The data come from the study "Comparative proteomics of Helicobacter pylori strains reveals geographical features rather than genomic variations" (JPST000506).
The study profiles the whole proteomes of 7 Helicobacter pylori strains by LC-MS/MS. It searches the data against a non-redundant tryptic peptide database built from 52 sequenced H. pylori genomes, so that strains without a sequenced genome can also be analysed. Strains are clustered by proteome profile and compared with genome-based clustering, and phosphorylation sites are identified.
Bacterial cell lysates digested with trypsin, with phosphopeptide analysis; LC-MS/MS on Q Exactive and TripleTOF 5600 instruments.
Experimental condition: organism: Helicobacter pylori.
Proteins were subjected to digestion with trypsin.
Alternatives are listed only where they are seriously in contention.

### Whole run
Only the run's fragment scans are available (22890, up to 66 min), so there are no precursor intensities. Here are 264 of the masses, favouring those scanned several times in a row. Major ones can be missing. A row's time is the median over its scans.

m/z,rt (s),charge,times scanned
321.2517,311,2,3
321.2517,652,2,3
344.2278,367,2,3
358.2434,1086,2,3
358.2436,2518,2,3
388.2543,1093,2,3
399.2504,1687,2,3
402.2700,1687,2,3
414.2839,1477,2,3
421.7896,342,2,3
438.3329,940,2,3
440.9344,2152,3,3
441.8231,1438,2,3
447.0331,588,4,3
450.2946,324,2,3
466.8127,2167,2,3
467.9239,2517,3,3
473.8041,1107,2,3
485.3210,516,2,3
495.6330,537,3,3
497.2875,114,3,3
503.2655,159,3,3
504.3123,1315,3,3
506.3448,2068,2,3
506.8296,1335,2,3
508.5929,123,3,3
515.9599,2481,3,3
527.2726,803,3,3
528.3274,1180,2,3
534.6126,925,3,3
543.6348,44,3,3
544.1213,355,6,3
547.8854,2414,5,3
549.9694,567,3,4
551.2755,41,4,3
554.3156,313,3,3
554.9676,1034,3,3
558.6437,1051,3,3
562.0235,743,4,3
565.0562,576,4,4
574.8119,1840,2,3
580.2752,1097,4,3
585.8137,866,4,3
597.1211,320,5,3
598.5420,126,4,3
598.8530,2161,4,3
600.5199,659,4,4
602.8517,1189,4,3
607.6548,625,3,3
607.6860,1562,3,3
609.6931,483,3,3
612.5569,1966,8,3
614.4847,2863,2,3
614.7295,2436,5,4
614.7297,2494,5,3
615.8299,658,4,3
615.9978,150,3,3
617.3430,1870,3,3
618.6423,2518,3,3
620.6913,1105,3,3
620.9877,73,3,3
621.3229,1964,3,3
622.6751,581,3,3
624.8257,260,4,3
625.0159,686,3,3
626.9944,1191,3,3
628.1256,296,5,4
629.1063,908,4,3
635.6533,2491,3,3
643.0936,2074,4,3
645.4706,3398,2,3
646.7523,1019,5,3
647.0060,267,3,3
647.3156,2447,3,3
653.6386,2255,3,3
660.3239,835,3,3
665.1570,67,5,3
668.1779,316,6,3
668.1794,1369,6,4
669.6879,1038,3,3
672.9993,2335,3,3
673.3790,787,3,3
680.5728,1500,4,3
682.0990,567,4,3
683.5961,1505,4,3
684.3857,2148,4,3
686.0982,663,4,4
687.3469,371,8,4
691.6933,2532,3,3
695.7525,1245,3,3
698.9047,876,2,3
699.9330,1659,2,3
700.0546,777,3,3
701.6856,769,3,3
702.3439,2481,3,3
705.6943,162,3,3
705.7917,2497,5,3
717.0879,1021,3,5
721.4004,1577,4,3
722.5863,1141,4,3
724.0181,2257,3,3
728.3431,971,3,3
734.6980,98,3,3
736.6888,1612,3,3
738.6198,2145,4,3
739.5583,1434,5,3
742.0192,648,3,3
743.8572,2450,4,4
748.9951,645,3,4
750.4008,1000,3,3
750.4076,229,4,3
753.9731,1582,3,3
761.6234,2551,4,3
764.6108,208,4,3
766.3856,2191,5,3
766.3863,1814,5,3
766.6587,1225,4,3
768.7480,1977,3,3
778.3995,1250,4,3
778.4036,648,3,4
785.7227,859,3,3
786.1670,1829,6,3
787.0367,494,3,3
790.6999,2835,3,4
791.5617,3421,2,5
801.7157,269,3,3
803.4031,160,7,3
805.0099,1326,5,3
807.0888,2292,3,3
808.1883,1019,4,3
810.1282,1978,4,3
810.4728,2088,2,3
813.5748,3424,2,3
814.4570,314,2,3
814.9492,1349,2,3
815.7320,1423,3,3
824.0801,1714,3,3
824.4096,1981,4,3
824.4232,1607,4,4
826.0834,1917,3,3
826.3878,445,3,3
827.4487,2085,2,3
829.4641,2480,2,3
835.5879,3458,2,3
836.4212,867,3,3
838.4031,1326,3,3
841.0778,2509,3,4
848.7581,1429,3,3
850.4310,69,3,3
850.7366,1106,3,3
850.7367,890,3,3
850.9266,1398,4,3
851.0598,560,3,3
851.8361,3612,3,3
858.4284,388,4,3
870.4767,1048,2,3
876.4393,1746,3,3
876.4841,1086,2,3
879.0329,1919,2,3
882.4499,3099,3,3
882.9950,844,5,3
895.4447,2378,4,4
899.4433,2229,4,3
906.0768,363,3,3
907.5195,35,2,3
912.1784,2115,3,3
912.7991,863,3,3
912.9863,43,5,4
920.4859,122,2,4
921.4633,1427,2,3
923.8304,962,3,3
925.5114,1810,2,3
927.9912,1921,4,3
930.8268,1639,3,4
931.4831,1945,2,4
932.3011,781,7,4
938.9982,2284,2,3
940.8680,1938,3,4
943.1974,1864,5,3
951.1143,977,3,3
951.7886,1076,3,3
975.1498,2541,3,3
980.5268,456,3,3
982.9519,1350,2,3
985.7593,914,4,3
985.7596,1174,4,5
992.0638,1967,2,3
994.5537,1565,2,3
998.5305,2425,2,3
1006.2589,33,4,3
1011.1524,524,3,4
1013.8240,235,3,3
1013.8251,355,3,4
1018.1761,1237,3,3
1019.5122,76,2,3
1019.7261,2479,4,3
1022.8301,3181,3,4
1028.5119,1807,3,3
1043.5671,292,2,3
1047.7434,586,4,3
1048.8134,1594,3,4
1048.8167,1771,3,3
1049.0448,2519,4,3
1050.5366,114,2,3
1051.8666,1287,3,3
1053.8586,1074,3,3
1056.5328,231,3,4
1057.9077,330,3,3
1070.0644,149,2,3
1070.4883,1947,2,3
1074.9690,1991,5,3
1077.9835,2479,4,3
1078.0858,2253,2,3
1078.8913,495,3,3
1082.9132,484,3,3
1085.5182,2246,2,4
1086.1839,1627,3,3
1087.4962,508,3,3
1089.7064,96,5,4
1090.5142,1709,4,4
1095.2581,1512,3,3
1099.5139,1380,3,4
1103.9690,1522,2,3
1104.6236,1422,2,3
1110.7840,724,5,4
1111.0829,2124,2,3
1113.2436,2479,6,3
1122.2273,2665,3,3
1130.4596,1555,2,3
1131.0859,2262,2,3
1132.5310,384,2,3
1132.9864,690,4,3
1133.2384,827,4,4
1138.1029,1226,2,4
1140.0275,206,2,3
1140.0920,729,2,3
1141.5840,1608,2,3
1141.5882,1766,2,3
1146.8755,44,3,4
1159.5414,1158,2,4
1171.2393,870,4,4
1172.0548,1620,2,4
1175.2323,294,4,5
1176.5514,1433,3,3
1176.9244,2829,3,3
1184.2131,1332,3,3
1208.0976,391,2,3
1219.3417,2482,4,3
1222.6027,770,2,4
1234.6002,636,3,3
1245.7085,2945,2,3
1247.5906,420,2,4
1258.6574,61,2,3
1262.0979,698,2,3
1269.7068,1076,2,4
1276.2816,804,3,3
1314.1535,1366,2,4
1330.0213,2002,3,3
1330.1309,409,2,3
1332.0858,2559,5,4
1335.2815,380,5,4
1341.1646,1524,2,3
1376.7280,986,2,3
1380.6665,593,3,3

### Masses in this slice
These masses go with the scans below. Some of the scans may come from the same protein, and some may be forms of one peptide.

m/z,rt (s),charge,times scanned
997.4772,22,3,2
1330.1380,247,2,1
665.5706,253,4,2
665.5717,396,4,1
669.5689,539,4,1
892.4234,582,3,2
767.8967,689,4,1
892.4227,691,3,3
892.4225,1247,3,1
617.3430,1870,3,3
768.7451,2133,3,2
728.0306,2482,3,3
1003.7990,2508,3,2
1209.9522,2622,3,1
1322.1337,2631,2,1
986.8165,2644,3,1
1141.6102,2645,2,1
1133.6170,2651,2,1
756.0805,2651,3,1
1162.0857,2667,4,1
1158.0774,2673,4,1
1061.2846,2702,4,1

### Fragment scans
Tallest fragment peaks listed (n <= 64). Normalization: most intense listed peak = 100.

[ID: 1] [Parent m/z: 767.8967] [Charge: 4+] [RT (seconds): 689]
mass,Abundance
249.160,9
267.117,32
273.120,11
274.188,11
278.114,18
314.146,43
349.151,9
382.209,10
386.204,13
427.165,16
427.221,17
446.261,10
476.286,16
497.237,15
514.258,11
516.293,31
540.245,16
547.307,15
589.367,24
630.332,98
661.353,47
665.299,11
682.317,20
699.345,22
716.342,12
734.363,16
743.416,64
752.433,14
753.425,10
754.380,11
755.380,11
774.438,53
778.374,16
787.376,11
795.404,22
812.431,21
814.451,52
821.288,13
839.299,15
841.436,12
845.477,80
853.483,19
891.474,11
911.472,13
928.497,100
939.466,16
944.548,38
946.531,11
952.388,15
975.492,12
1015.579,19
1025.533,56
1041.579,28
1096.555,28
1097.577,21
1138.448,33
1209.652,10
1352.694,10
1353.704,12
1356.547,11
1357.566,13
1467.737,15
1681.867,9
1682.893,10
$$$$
Peak assignments: no assignments
Proposed sequence: no peptide assigned
A peptide near this m/z would explain some peaks: SGESEDSFIADFAVALNTGEIK [z=3] - y4 (446.26), y5 (547.31), y6 (661.35), y7 (774.44), y8 (845.48), b9 (952.39), y10 (1015.58), b11 (1138.45)

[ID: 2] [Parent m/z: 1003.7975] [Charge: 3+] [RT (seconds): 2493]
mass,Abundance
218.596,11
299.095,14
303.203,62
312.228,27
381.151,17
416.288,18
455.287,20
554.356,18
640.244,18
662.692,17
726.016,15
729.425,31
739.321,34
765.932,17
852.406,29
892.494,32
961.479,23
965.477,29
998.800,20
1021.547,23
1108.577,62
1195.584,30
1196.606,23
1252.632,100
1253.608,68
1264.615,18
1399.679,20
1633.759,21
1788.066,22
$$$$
Peak assignments: y3 +GVK (303.20), y4 +L (416.29), y7 +NQA (729.43), y8 +Y (892.49), y9 +E (1021.55), y10 +S (1108.58), y11 +S (1195.58), y12 +G (1252.63), y13 +F (1399.68), b3 +ENH (381.15), b5 +MQ (640.24), b6 +V (739.32), b7 +L (852.41), b8 +L (965.48), internal VLLE (455.29)
Proposed sequence: ENHMQVLLEGNTDEFGSSEYNQALGVK
Confidence: near certain
Source protein: OmpA family protein (F7218_06335, A0A7K1P178)

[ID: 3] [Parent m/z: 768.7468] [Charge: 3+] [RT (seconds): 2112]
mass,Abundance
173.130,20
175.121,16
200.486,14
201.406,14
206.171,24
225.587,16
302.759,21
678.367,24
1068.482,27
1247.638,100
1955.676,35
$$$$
Peak assignments: no assignments
Proposed sequence: none found

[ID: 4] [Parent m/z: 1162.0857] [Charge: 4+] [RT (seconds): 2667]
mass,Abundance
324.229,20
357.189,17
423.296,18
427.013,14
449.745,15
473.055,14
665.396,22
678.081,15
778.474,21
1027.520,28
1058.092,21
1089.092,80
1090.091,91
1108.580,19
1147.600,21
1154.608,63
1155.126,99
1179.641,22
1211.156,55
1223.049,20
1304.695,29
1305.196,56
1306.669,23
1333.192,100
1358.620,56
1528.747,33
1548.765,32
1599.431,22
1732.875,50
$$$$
Peak assignments: y10 (1358.62), y18^2 (1089.09), y19^2 +M (1154.61), y20^2 +L (1211.16), internal PIL (324.23), internal PILV (423.30)
Proposed sequence: KINYSGFSESNFFTDMLGWLMPILVILGLWMFM(+15.99)ANRMQK
Confidence: long shot
Not ruled out: KINYSGFSESNFFTDMLGWLMPILVILGLWM(+15.99)FMANRMQK [long shot]; KINYSGFSESNFFTDMLGWLMPILVILGLWMFMANRM(+15.99)QK [long shot]
Source protein: ATP-dependent zinc metalloprotease FtsH (ftsH, P71408), if the peptide is right

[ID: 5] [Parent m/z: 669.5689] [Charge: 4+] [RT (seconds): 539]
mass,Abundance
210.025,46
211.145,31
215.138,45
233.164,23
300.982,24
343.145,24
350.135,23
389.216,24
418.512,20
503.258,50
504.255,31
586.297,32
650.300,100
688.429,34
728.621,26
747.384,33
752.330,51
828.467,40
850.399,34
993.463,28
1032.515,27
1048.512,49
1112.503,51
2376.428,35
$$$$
Peak assignments: y3 +VDR (389.22), y4 +N (503.26), y5 +M(+15.99) (650.30), y7 +SL (850.40), y9 +FD (1112.50), b2 +IT (215.14), b6 (752.33), b8 +IQ (993.46), y5-CH4SO (586.30), y9-CH4SO (1048.51), internal PI (211.15), internal FDS (350.14)
Proposed sequence: ITNEM(+15.99)FIQMTQPIFDSLM(+15.99)NVDR
Confidence: likely
Not ruled out: ITNEM(+15.99)FIQMTQPIYDSLMNVDR [long shot]
Source protein: a variant or close relative of Tumor necrosis factor alpha-inducing protein (BIZ48_02855, A0A024C515), if the peptide is right

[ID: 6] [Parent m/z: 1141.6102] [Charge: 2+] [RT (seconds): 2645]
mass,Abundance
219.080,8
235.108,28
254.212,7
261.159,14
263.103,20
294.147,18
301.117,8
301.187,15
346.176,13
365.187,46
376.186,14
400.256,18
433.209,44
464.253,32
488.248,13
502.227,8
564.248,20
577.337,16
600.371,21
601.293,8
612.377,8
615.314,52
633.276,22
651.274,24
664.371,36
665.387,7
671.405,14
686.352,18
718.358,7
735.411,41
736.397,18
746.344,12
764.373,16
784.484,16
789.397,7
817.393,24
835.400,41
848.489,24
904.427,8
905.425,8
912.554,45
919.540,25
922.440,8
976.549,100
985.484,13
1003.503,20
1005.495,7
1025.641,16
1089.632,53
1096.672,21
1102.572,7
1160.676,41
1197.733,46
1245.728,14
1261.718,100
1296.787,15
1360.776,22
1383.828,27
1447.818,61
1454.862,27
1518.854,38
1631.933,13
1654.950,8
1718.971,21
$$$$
Peak assignments: y2 +M(+15.99)K (294.15), y3 +A (365.19), y4 +V (464.25), y5 +L (577.34), y6 +S (664.37), y7 +A (735.41), y8 +I (848.49), y10 +GA (976.55), y11 +I (1089.63), y12 +A (1160.68), y13 +T (1261.72), y14 +V (1360.78), y15 +S (1447.82), y16 +A (1518.85), y17 +L (1631.93), y18 +S (1718.97), b2 +DF (263.10), b3 +L (376.19), b4 +G (433.21), b5 +M (564.25), b6 +S (651.27), b7 +L (764.37), b8 +A (835.40), b9 +S (922.44), y3-CH4SO (301.19), y4-CH4SO (400.26), y6-CH4SO (600.37), y7-CH4SO (671.41), y10-CH4SO (912.55), y11-CH4SO (1025.64), y12-CH4SO (1096.67), y14-CH4SO (1296.79), y15-CH4SO (1383.83), y16-CH4SO (1454.86), b6-H2O (633.28), b8-H2O (817.39), b9-H2O (904.43), a2 (235.11), internal MS (219.08), internal FL (261.16), b9-H2O M+1 (905.43)
Proposed sequence: DFLGMSLASVTAIGAIASLVAM(+15.99)K
Confidence: near certain
Source protein: Ubiquinol-cytochrome c reductase iron-sulfur subunit (BIZ48_02200, A0A0L0PLF0)

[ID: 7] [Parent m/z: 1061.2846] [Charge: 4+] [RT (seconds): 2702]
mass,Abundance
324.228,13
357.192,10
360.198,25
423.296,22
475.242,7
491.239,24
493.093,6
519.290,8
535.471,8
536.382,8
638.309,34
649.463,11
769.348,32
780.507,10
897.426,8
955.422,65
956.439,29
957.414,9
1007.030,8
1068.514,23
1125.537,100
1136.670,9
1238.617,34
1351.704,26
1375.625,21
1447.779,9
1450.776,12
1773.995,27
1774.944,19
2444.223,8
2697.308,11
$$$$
Peak assignments: y3 +ANR (360.20), y4 +M (491.24), y5 +F (638.31), y6 +M (769.35), y7 +W (955.42), y8 +L (1068.51), y9 +G (1125.54), y10 +L (1238.62), y11 +I (1351.70), y12 +V (1450.78), y15 +PIL (1774.00), b4 (519.29), internal PIL (324.23), internal LGW (357.19), internal PILV (423.30), internal PILVI (536.38), internal PILVIL (649.46)
Proposed sequence: KINYSGFSESNFFTDMLGWLMPILVILGLWMFMANR
Confidence: very likely
Source protein: ATP-dependent zinc metalloprotease FtsH (ftsH, P71408)

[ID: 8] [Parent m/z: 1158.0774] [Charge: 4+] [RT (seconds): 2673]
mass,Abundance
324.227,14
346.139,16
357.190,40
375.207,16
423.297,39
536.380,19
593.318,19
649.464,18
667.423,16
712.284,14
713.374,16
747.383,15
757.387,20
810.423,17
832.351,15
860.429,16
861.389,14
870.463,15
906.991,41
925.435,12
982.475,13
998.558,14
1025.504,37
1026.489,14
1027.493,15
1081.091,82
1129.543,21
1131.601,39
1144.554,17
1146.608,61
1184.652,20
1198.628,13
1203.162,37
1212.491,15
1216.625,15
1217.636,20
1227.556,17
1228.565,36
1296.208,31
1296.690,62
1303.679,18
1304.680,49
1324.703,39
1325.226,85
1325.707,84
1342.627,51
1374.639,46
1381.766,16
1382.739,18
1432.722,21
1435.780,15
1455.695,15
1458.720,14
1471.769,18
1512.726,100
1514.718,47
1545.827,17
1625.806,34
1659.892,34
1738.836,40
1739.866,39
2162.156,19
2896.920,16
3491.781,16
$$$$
Relative to scan 7, this peptide measures about 387.17 Da heavier. Moved by the same mass: scan 7's y3 to 747.38 (y6 here), y5 to 1025.50 (y8 here), y8 to 1455.70 (y11 here), y9 to 1512.73 (y12 here), y10 to 1625.81 (y13 here).
Peak assignments: y6 (747.38), y8 +FM (1025.50), y10 +WM (1342.63), y11 +L (1455.70), y12 +G (1512.73), y13 +L (1625.81), y18^2 (1081.09), y19^2 +M (1146.61), y20^2 +L (1203.16), y21^2 +W (1296.21), y22^2 +G (1324.70), b7 (810.42), b9 +SE (1026.49), b11 +SN (1227.56), b12 +F (1374.64), y26-H2O^2 (1545.83), internal PIL (324.23), internal LGW (357.19), internal PILV (423.30), internal PILVI (536.38), internal PILVIL (649.46), b9 M+1 (1027.49)
Proposed sequence: KINYSGFSESNFFTDMLGWLMPILVILGLWMFMANRMQK
Confidence: very likely
Source protein: ATP-dependent zinc metalloprotease FtsH (ftsH, P71408)

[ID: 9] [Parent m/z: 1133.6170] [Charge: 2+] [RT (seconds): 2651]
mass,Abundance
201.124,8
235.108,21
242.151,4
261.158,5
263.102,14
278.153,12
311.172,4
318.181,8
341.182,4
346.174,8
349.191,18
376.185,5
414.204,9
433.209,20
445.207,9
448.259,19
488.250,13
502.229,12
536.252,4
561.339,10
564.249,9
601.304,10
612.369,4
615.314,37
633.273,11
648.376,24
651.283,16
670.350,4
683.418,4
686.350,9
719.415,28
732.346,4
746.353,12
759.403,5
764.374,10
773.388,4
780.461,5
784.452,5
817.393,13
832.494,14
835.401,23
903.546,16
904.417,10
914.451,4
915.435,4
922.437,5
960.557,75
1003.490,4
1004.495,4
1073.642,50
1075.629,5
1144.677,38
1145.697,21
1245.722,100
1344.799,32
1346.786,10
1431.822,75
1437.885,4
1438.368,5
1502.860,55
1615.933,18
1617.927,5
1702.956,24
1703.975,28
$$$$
Compared with scan 6, the neutral mass is about 15.99 Da lighter. The peaks in common include that scan's b2, b3, b4, b5, b6, b7, b8 and b9. Moved by the same mass: scan 6's y2 to 278.15, y4 to 448.26, y5 to 561.34, y6 to 648.38, y7 to 719.42.
Peak assignments: y2 +MK (278.15), y3 +A (349.19), y4 +V (448.26), y5 +L (561.34), y6 +S (648.38), y7 +A (719.42), y8 +I (832.49), y9 +A (903.55), y10 +G (960.56), y11 +I (1073.64), y12 +A (1144.68), y13 +T (1245.72), y14 +V (1344.80), y15 +S (1431.82), y16 +A (1502.86), y17 +L (1615.93), y18 +S (1702.96), b2 +DF (263.10), b3 +L (376.19), b4 +G (433.21), b5 +M (564.25), b6 +S (651.28), b7 +L (764.37), b8 +A (835.40), b9 +S (922.44), b6-H2O (633.27), b7-H2O (746.35), b8-H2O (817.39), b9-H2O (904.42), b10-H2O (1003.49), a2 (235.11), a5 (536.25), internal SL (201.12), internal AIG (242.15), internal FL (261.16), internal FLG (318.18), b10-H2O M+1 (1004.50)
Proposed sequence: DFLGMSLASVTAIGAIASLVAMK
Confidence: near certain
Source protein: Ubiquinol-cytochrome c reductase iron-sulfur subunit (BIZ48_02200, A0A0L0PLF0)

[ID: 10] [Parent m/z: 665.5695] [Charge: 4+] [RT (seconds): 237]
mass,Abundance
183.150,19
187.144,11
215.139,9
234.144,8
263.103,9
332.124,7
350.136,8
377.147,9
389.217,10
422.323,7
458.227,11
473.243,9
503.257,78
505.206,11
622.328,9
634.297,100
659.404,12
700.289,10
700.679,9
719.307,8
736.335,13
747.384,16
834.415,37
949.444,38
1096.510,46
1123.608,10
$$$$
Peak assignments: y3 +VDR (389.22), y4 +N (503.26), y5 +M (634.30), y6 +L (747.38), y7 +S (834.42), y8 +D (949.44), y9 +F (1096.51), b2 +IT (215.14), b4 +NE (458.23), b6 +MF (736.34), b6-NH3 (719.31), a2 (187.14), internal FD (263.10), internal FDS-H2O (332.12), internal FDS (350.14), internal QM(+15.99)T (377.15), internal PIFD (473.24), internal QM(+15.99)TQ (505.21)
Proposed sequence: ITNEMFIQM(+15.99)TQPIFDSLMNVDR
Confidence: likely
Not ruled out: ITNEMFIQMTQPIYDSLMNVDR [long shot]
Source protein: a variant or close relative of Tumor necrosis factor alpha-inducing protein (BIZ48_02855, A0A024C515), if the peptide is right

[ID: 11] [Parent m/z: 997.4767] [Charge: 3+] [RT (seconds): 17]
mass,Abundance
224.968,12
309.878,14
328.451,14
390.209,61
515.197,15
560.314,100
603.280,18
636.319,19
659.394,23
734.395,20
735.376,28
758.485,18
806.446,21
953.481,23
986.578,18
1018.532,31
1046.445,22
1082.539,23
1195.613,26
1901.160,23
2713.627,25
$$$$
Peak assignments: y4 (390.21), y6 +GL (560.31), y7 +V (659.39), y8 +F (806.45), y9 +M(+15.99) (953.48), y10 +E (1082.54), y11 +I (1195.61), b7 (636.32), b8 +V (735.38), y10-CH4SO (1018.53)
Proposed sequence: AVAGEAHVPFFSM(+15.99)GGSSFIEM(+15.99)FVGLGASR
Confidence: very likely
Source protein: ATP-dependent zinc metalloprotease FtsH (ftsH, P71408)

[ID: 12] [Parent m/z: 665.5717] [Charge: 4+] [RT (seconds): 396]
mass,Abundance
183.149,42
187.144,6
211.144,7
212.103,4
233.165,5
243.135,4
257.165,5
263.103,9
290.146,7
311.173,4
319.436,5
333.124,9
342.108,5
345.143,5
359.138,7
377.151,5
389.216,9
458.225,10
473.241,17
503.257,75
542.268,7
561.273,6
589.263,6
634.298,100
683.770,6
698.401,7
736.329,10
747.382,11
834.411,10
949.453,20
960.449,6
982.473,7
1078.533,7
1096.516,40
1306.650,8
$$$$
Peak assignments: y2 +DR (290.15), y3 +V (389.22), y4 +N (503.26), y5 +M (634.30), y6 +L (747.38), y7 +S (834.41), y8 +D (949.45), y9 +F (1096.52), y11 +PI (1306.65), b4 (458.23), b5 +M (589.26), b6 +F (736.33), b3-H2O (311.17), b8-NH3 (960.45), a2 (187.14), a5 (561.27), internal PI-CO (183.15), internal PI (211.14), internal FD (263.10), internal TNE (345.14), internal QM(+15.99)T-H2O (359.14), internal QM(+15.99)T (377.15), internal PIFD (473.24)
Proposed sequence: ITNEMFIQM(+15.99)TQPIFDSLMNVDR
Confidence: very likely
Source protein: a variant or close relative of Tumor necrosis factor alpha-inducing protein (BIZ48_02855, A0A024C515)

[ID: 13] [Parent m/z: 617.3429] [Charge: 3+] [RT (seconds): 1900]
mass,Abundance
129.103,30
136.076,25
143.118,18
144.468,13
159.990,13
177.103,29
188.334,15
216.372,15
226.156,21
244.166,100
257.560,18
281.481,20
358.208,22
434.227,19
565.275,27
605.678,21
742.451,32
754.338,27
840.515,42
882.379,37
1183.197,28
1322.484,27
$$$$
Peak assignments: y2 +PK (244.17), y3 +N (358.21), y2-H2O (226.16), a2 (129.10), Y immonium (136.08)
Proposed sequence: GVGGYPITTPKLNPPNPK
Confidence: toss-up
Source protein: Uncharacterized protein (B0X64_03230, A0A2A6S3Y3), if the peptide is right

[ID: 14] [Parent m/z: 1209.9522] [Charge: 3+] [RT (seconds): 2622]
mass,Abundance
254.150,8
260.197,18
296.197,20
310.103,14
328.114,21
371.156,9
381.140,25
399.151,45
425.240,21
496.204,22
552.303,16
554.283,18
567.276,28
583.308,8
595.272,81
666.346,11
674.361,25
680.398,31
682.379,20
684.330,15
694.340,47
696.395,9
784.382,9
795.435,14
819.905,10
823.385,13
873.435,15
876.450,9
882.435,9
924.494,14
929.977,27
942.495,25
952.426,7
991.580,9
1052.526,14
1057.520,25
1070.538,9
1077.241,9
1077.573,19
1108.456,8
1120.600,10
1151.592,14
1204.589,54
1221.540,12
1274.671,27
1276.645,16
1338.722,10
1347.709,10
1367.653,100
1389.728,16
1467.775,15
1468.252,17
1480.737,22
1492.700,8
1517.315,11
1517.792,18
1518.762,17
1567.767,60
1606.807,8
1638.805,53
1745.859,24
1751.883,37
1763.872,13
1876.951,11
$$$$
Peak assignments: y2 +IK (260.20), y4 +YE (552.30), y5 +K (680.40), y7 +FD (942.50), y8 +D (1057.52), y9 +F (1204.59), y10 +Y (1367.65), y10^2 (684.33), y11 +I (1480.74), y12 +S (1567.77), y12^2 (784.38), y13 +A (1638.81), y13^2 (819.91), y14 +I (1751.88), y14^2 (876.45), b12 (1276.65), b13 +I (1389.73), b14 +E (1518.76), b17 +SGT (1763.87), b17^2 (882.44), b18 +I (1876.95), b17-H2O (1745.86), b17-H2O^2 (873.44), b18-H2O^2 (929.98), internal PVV (296.20), internal PVVE (425.24), internal PVVEE (554.28), internal PVVEEK (682.38)
Proposed sequence: Q(+0.98)EPAPVVEEKPAIESGTIIASIYFDFDKYEIK
Confidence: very likely
Source protein: OmpA family protein (F7218_06335, A0A7K1P178)

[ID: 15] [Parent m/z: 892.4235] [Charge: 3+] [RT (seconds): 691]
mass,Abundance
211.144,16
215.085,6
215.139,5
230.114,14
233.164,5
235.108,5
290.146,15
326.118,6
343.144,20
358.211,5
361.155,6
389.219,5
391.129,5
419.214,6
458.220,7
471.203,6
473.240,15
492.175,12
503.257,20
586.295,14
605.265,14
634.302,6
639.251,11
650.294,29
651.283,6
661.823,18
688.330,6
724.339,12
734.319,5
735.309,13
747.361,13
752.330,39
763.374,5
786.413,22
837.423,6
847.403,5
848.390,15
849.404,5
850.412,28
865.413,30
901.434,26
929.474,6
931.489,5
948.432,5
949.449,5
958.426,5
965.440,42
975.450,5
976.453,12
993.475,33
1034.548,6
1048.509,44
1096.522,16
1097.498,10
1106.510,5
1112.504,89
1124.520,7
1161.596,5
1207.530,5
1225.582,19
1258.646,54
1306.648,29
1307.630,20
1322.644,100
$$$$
Compared with scan 12, this peptide measures about 15.99 Da heavier. The peaks in common include scan 12's b4, y2, y3 and y4. Shifted by that mass: that scan's b5 to 605.27, b6 to 752.33, y5 to 650.29, y6 to 763.37, y7 to 850.41.
Peak assignments: y2 +DR (290.15), y3 +V (389.22), y4 +N (503.26), y5 +M(+15.99) (650.29), y6 +L (763.37), y7 +S (850.41), y8 +D (965.44), y9 +F (1112.50), y11 +PI (1322.64), y11^2 (661.82), b2 +IT (215.14), b4 +NE (458.22), b5 +M(+15.99) (605.27), b6 +F (752.33), b7 +I (865.41), b8 +Q (993.48), b9 +M (1124.52), y5-CH4SO (586.30), y7-CH4SO (786.41), y8-CH4SO (901.43), y9-CH4SO (1048.51), y10-CH4SO (1161.60), y11-CH4SO (1258.65), b6-CH4SO (688.33), b6-H2O (734.32), b6-NH3 (735.31), b7-H2O (847.40), b7-NH3 (848.39), b8-CH4SO (929.47), b8-H2O (975.45), b8-NH3 (976.45), b9-H2O (1106.51), a6 (724.34), a7 (837.42), a9 (1096.52), internal PI (211.14), internal TQ (230.11), internal QMT-H2O (343.14), internal PIF (358.21), internal QMT (361.16), internal NEM(+15.99) (391.13), internal PIFD (473.24), internal TNEM(+15.99) (492.18)
Proposed sequence: ITNEM(+15.99)FIQMTQPIFDSLM(+15.99)NVDR
Confidence: near certain
Source protein: a variant or close relative of Tumor necrosis factor alpha-inducing protein (BIZ48_02855, A0A024C515)

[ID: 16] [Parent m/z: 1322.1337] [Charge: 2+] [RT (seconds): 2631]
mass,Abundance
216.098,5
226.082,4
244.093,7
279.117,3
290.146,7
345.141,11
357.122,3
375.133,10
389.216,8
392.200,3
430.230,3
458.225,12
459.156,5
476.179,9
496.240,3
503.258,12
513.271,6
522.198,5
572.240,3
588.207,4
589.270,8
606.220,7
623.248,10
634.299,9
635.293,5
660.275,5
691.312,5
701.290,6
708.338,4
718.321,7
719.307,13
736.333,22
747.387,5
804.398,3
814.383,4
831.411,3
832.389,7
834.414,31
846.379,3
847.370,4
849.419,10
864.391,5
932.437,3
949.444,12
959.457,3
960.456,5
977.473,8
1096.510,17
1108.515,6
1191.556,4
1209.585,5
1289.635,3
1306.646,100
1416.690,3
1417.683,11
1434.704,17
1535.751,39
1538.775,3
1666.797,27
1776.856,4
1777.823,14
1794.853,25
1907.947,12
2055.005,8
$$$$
Compared with scan 12, this peptide measures about 16.00 Da lighter. Recurring here: that scan's y3, y4, y5, y6, y7, y8, y9 and y11.
Peak assignments: y2 +DR (290.15), y3 +V (389.22), y4 +N (503.26), y5 +M (634.30), y6 +L (747.39), y7 +S (834.41), y8 +D (949.44), y9 +F (1096.51), y11 +PI (1306.65), y13 +TQ (1535.75), y14 +M (1666.80), y15 +Q (1794.85), y16 +I (1907.95), y17 +F (2055.01), b4 (458.23), b5 +M (589.27), b6 +F (736.33), b7 +I (849.42), b8 +Q (977.47), b9 +M (1108.52), y11-NH3 (1289.64), y12-NH3 (1417.68), y15-H2O (1776.86), y15-NH3 (1777.82), b5-NH3 (572.24), b6-H2O (718.32), b6-NH3 (719.31), b7-H2O (831.41), b7-NH3 (832.39), b8-H2O (959.46), b8-NH3 (960.46), b10-H2O (1191.56), a4 (430.23), a6 (708.34), internal TN (216.10), internal NE-H2O (226.08), internal NE (244.09), internal MF (279.12), internal TNE (345.14), internal NEM-H2O (357.12), internal NEM (375.13), internal MFI (392.20), internal TNEM (476.18)
Proposed sequence: ITNEMFIQMTQPIFDSLMNVDR
Confidence: near certain
Source protein: a variant or close relative of Tumor necrosis factor alpha-inducing protein (BIZ48_02855, A0A024C515)

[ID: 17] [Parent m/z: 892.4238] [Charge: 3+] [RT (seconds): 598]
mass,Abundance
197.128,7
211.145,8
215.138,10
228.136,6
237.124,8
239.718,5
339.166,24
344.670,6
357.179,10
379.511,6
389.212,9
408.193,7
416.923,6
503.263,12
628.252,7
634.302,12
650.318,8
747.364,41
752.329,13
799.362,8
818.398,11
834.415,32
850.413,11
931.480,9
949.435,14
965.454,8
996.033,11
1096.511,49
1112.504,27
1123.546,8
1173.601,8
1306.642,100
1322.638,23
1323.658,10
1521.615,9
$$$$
The same precursor as scan 15, but 2 min earlier. A modification may sit on another residue here, which would move the fragments between the two sites. The peaks in common include that scan's b2, b6, y3 and y4.
Peak assignments: y3 +VDR (389.21), y4 +N (503.26), y5 +M (634.30), y7 +SL (834.42), y8 +D (949.44), y9 +F (1096.51), y11 +PI (1306.64), b2 +IT (215.14), b6 (752.33), b2-H2O (197.13), internal PI (211.15), internal M(+15.99)FI (408.19)
Proposed sequence: ITNEM(+15.99)FIQM(+15.99)TQPIFDSLMNVDR
Confidence: toss-up
Not ruled out: ITNEM(+15.99)FIQMTQPIYDSLMNVDR [long shot]
Source protein: a variant or close relative of Tumor necrosis factor alpha-inducing protein (BIZ48_02855, A0A024C515), if the peptide is right

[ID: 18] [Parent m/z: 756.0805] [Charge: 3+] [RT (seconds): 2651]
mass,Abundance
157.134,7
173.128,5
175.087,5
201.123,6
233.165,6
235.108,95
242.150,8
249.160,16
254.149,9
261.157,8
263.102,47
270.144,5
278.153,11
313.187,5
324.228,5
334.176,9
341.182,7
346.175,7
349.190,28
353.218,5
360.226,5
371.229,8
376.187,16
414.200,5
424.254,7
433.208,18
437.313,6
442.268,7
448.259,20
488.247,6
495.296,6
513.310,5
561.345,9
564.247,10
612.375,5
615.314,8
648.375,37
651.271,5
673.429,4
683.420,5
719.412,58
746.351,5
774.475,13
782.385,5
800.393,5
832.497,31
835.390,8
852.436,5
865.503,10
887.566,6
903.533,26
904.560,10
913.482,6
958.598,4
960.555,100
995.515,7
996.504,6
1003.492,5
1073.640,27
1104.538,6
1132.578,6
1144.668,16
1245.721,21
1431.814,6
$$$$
The same neutral mass as scan 9, in a different charge state and at about the same time. The peaks in common include that scan's y7, y8, y9, y10, y11, y12, y13 and y15.
Peak assignments: y2 +MK (278.15), y3 +A (349.19), y4 +V (448.26), y5 +L (561.35), y6 +S (648.38), y7 +A (719.41), y8 +I (832.50), y9 +A (903.53), y10 +G (960.56), y11 +I (1073.64), y12 +A (1144.67), y13 +T (1245.72), y15 +SV (1431.81), b2 +DF (263.10), b3 +L (376.19), b4 +G (433.21), b5 +M (564.25), b7-H2O (746.35), b10-H2O (1003.49), b11-H2O (1104.54), a2 (235.11), internal SL-CO (173.13), internal SL (201.12), internal AIG (242.15), internal AIGA (313.19), internal LASV (371.23)
Proposed sequence: DFLGMSLASVTAIGAIASLVAMK
Confidence: near certain
Source protein: Ubiquinol-cytochrome c reductase iron-sulfur subunit (BIZ48_02200, A0A0L0PLF0)

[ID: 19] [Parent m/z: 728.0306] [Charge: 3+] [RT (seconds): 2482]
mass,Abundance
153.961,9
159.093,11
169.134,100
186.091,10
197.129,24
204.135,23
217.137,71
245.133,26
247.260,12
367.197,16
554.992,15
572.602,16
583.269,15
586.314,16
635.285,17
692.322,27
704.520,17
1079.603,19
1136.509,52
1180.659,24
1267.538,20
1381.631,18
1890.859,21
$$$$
Peak assignments: y2 +GK (204.14), y3 +Y (367.20), y6 +GHM (692.32), y10 (1136.51), y11 +M (1267.54), b2 +LM (245.13), a2 (217.14), internal PV-CO (169.13), internal PV (197.13)
Proposed sequence: LMTPVFLLMDETVGHMYGK
Confidence: very likely
Source protein: 2-oxoglutarate synthase subunit alpha (BIZ48_02815, A0A0K9MSJ2)

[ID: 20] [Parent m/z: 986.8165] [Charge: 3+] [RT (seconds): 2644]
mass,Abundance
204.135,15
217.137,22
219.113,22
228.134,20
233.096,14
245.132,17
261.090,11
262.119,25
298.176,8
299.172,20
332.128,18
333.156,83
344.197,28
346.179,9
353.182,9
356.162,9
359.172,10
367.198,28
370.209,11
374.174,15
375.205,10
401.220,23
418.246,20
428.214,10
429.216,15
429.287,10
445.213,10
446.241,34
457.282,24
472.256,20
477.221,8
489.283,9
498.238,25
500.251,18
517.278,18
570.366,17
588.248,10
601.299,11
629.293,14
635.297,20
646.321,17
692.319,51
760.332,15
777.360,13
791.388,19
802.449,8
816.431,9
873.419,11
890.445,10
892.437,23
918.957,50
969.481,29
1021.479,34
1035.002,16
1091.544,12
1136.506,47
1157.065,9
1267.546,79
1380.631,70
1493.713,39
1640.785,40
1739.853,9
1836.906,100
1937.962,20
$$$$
Relative to scan 19, the neutral mass is about 776.36 Da heavier. The peaks in common include that scan's y2, y3, y6, y10 and y11. Moved by the same mass: scan 19's b2 to 1021.48 (b9 here).
Peak assignments: y2 +GK (204.14), y3 +Y (367.20), y4 +M (498.24), y5 +H (635.30), y6 +G (692.32), y7 +V (791.39), y8 +T (892.44), y10 +DE (1136.51), y11 +M (1267.55), y12 +L (1380.63), y13 +L (1493.71), y14 +F (1640.79), y15 +V (1739.85), y16 +P (1836.91), y16^2 (918.96), y17^2 +T (969.48), y18^2 +M (1035.00), y19^2 +L (1091.54), y20^2 +M (1157.07), b2 +AF (219.11), b3 +N (333.16), b4 +L (446.24), b5 +A (517.28), b6 +E (646.32), b7 +M (777.36), b8 +L (890.45), b9 +M (1021.48), b17 (1937.96), b4-NH3 (429.22), b5-NH3 (500.25), b6-NH3 (629.29), b7-NH3 (760.33), b8-NH3 (873.42), a4 (418.25), a5 (489.28), internal ML-CO (217.14), internal NL (228.13), internal MT (233.10), internal ML (245.13), internal EM (261.09), internal FN (262.12), internal TPV (298.18), internal NLA (299.17), internal AEM (332.13), internal PVF (344.20), internal LMT (346.18), internal EML-H2O (356.16), internal EML (374.17), internal FNL (375.21), internal NLAE (428.21), internal LAEM (445.21), internal PVFL (457.28), internal MLMT (477.22), internal PVFLL (570.37)
Proposed sequence: AFNLAEMLMTPVFLLMDETVGHMYGK
Confidence: near certain
Source protein: 2-oxoglutarate synthase subunit alpha (BIZ48_02815, A0A0K9MSJ2)

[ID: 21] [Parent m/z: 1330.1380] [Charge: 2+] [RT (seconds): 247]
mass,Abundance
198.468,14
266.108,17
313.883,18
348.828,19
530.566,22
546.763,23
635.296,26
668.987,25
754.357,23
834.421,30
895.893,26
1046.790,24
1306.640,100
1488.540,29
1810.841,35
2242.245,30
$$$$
Compared with scan 16, this peptide measures about 16.01 Da heavier. Shared peaks include that scan's y7 and y11. Moved by the same mass: that scan's y15 to 1810.84.
Peak assignments: y7 (834.42), y11 (1306.64), y15 (1810.84)
Proposed sequence: ITNEMFIQM(+15.99)TQPIFDSLMNVDR
Confidence: toss-up
Source protein: a variant or close relative of Tumor necrosis factor alpha-inducing protein (BIZ48_02855, A0A024C515), if the peptide is right

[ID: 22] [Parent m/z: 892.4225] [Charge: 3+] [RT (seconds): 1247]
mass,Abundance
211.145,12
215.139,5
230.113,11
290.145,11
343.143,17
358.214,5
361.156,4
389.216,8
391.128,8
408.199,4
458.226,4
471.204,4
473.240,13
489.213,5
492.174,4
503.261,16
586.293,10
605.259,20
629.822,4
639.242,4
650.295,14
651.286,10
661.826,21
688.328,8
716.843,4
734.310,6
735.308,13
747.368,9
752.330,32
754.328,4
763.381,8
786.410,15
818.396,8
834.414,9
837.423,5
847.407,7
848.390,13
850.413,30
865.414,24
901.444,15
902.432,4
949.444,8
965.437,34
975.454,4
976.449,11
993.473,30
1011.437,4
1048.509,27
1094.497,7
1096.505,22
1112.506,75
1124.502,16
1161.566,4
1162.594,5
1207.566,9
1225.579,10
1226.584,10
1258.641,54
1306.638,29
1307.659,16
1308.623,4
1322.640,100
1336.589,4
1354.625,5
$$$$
Same precursor as scan 15, but 9 min later. Recurring here: scan 15's y4, y5, y6, y7, y8, y9, y11 and y11^2.
Peak assignments: y2 +DR (290.15), y3 +V (389.22), y4 +N (503.26), y5 +M(+15.99) (650.30), y6 +L (763.38), y7 +S (850.41), y8 +D (965.44), y9 +F (1112.51), y11 +PI (1322.64), y11^2 (661.83), b2 +IT (215.14), b4 +NE (458.23), b5 +M(+15.99) (605.26), b6 +F (752.33), b7 +I (865.41), b8 +Q (993.47), b9 +M (1124.50), y5-CH4SO (586.29), y7-CH4SO (786.41), y8-CH4SO (901.44), y9-CH4SO (1048.51), y9-H2O (1094.50), y11-CH4SO (1258.64), y11-CH4SO^2 (629.82), y12-H2O^2 (716.84), b6-CH4SO (688.33), b6-H2O (734.31), b6-NH3 (735.31), b7-H2O (847.41), b7-NH3 (848.39), b8-H2O (975.45), b8-NH3 (976.45), b10-CH4SO (1161.57), b10-H2O (1207.57), b11-NH3 (1336.59), a7 (837.42), internal PI (211.15), internal TQ (230.11), internal QMT-H2O (343.14), internal PIF (358.21), internal QMT (361.16), internal NEM(+15.99) (391.13), internal M(+15.99)FI (408.20), internal PIFD (473.24), internal QMTQ (489.21), internal TNEM(+15.99) (492.17)
Proposed sequence: ITNEM(+15.99)FIQMTQPIFDSLM(+15.99)NVDR
Confidence: near certain
Source protein: a variant or close relative of Tumor necrosis factor alpha-inducing protein (BIZ48_02855, A0A024C515)

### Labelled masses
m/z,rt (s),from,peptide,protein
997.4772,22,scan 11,AVAGEAHVPFFSM(+15.99)GGSSFIEM(+15.99)FVGLGASR,ftsH
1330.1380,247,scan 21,ITNEMFIQM(+15.99)TQPIFDSLMNVDR (uncertain),"a variant or close relative of Tumor necrosis factor alpha-inducing protein (A0A024C515), if the peptide is right"
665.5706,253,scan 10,ITNEMFIQM(+15.99)TQPIFDSLMNVDR (uncertain),"a variant or close relative of Tumor necrosis factor alpha-inducing protein (A0A024C515), if the peptide is right"
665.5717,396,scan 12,ITNEMFIQM(+15.99)TQPIFDSLMNVDR,a variant or close relative of Tumor necrosis factor alpha-inducing protein (A0A024C515)
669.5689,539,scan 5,ITNEM(+15.99)FIQMTQPIFDSLM(+15.99)NVDR (uncertain),"a variant or close relative of Tumor necrosis factor alpha-inducing protein (A0A024C515), if the peptide is right"
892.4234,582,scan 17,ITNEM(+15.99)FIQM(+15.99)TQPIFDSLMNVDR (uncertain),"a variant or close relative of Tumor necrosis factor alpha-inducing protein (A0A024C515), if the peptide is right"
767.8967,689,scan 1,unknown,-
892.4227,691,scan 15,ITNEM(+15.99)FIQMTQPIFDSLM(+15.99)NVDR,a variant or close relative of Tumor necrosis factor alpha-inducing protein (A0A024C515)
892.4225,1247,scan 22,ITNEM(+15.99)FIQMTQPIFDSLM(+15.99)NVDR,a variant or close relative of Tumor necrosis factor alpha-inducing protein (A0A024C515)
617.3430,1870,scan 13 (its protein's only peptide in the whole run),GVGGYPITTPKLNPPNPK (uncertain),"Uncharacterized protein (A0A2A6S3Y3), if the peptide is right (rests on one peptide)"
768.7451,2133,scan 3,unknown,-
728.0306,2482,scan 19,LMTPVFLLMDETVGHMYGK,2-oxoglutarate synthase subunit alpha (A0A0K9MSJ2)
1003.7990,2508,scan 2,ENHMQVLLEGNTDEFGSSEYNQALGVK,OmpA family protein (A0A7K1P178)
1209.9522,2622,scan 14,Q(+0.98)EPAPVVEEKPAIESGTIIASIYFDFDKYEIK,OmpA family protein (A0A7K1P178)
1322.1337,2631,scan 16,ITNEMFIQMTQPIFDSLMNVDR,a variant or close relative of Tumor necrosis factor alpha-inducing protein (A0A024C515)
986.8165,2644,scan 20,AFNLAEMLMTPVFLLMDETVGHMYGK,2-oxoglutarate synthase subunit alpha (A0A0K9MSJ2)
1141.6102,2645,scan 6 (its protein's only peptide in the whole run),DFLGMSLASVTAIGAIASLVAM(+15.99)K,Ubiquinol-cytochrome c reductase iron-sulfur subunit (A0A0L0PLF0) (rests on one peptide)
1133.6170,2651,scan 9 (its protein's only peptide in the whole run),DFLGMSLASVTAIGAIASLVAMK,Ubiquinol-cytochrome c reductase iron-sulfur subunit (A0A0L0PLF0) (rests on one peptide)
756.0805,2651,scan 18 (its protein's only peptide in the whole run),DFLGMSLASVTAIGAIASLVAMK,Ubiquinol-cytochrome c reductase iron-sulfur subunit (A0A0L0PLF0) (rests on one peptide)
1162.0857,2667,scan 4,KINYSGFSESNFFTDMLGWLMPILVILGLWMFM(+15.99)ANRMQK (only a guess),"ftsH, if the peptide is right"
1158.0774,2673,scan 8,KINYSGFSESNFFTDMLGWLMPILVILGLWMFMANRMQK,ftsH
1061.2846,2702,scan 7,KINYSGFSESNFFTDMLGWLMPILVILGLWMFMANR,ftsH

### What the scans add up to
- Scans 2 and 14: 2 peptides of OmpA family protein (F7218_06335, A0A7K1P178). These scans cover residues 55-86 and 102-128 of its 179 residues.
- Scans 7, 8 and 11: 3 peptides of ATP-dependent zinc metalloprotease FtsH (ftsH, P71408). These scans cover residues 106-144 and 222-250 of its 632 residues. Scan 4 may belong here too.
- Scans 19 and 20: 2 peptides of 2-oxoglutarate synthase subunit alpha (BIZ48_02815, A0A0K9MSJ2). These scans cover residues 153-178 of its 375 residues.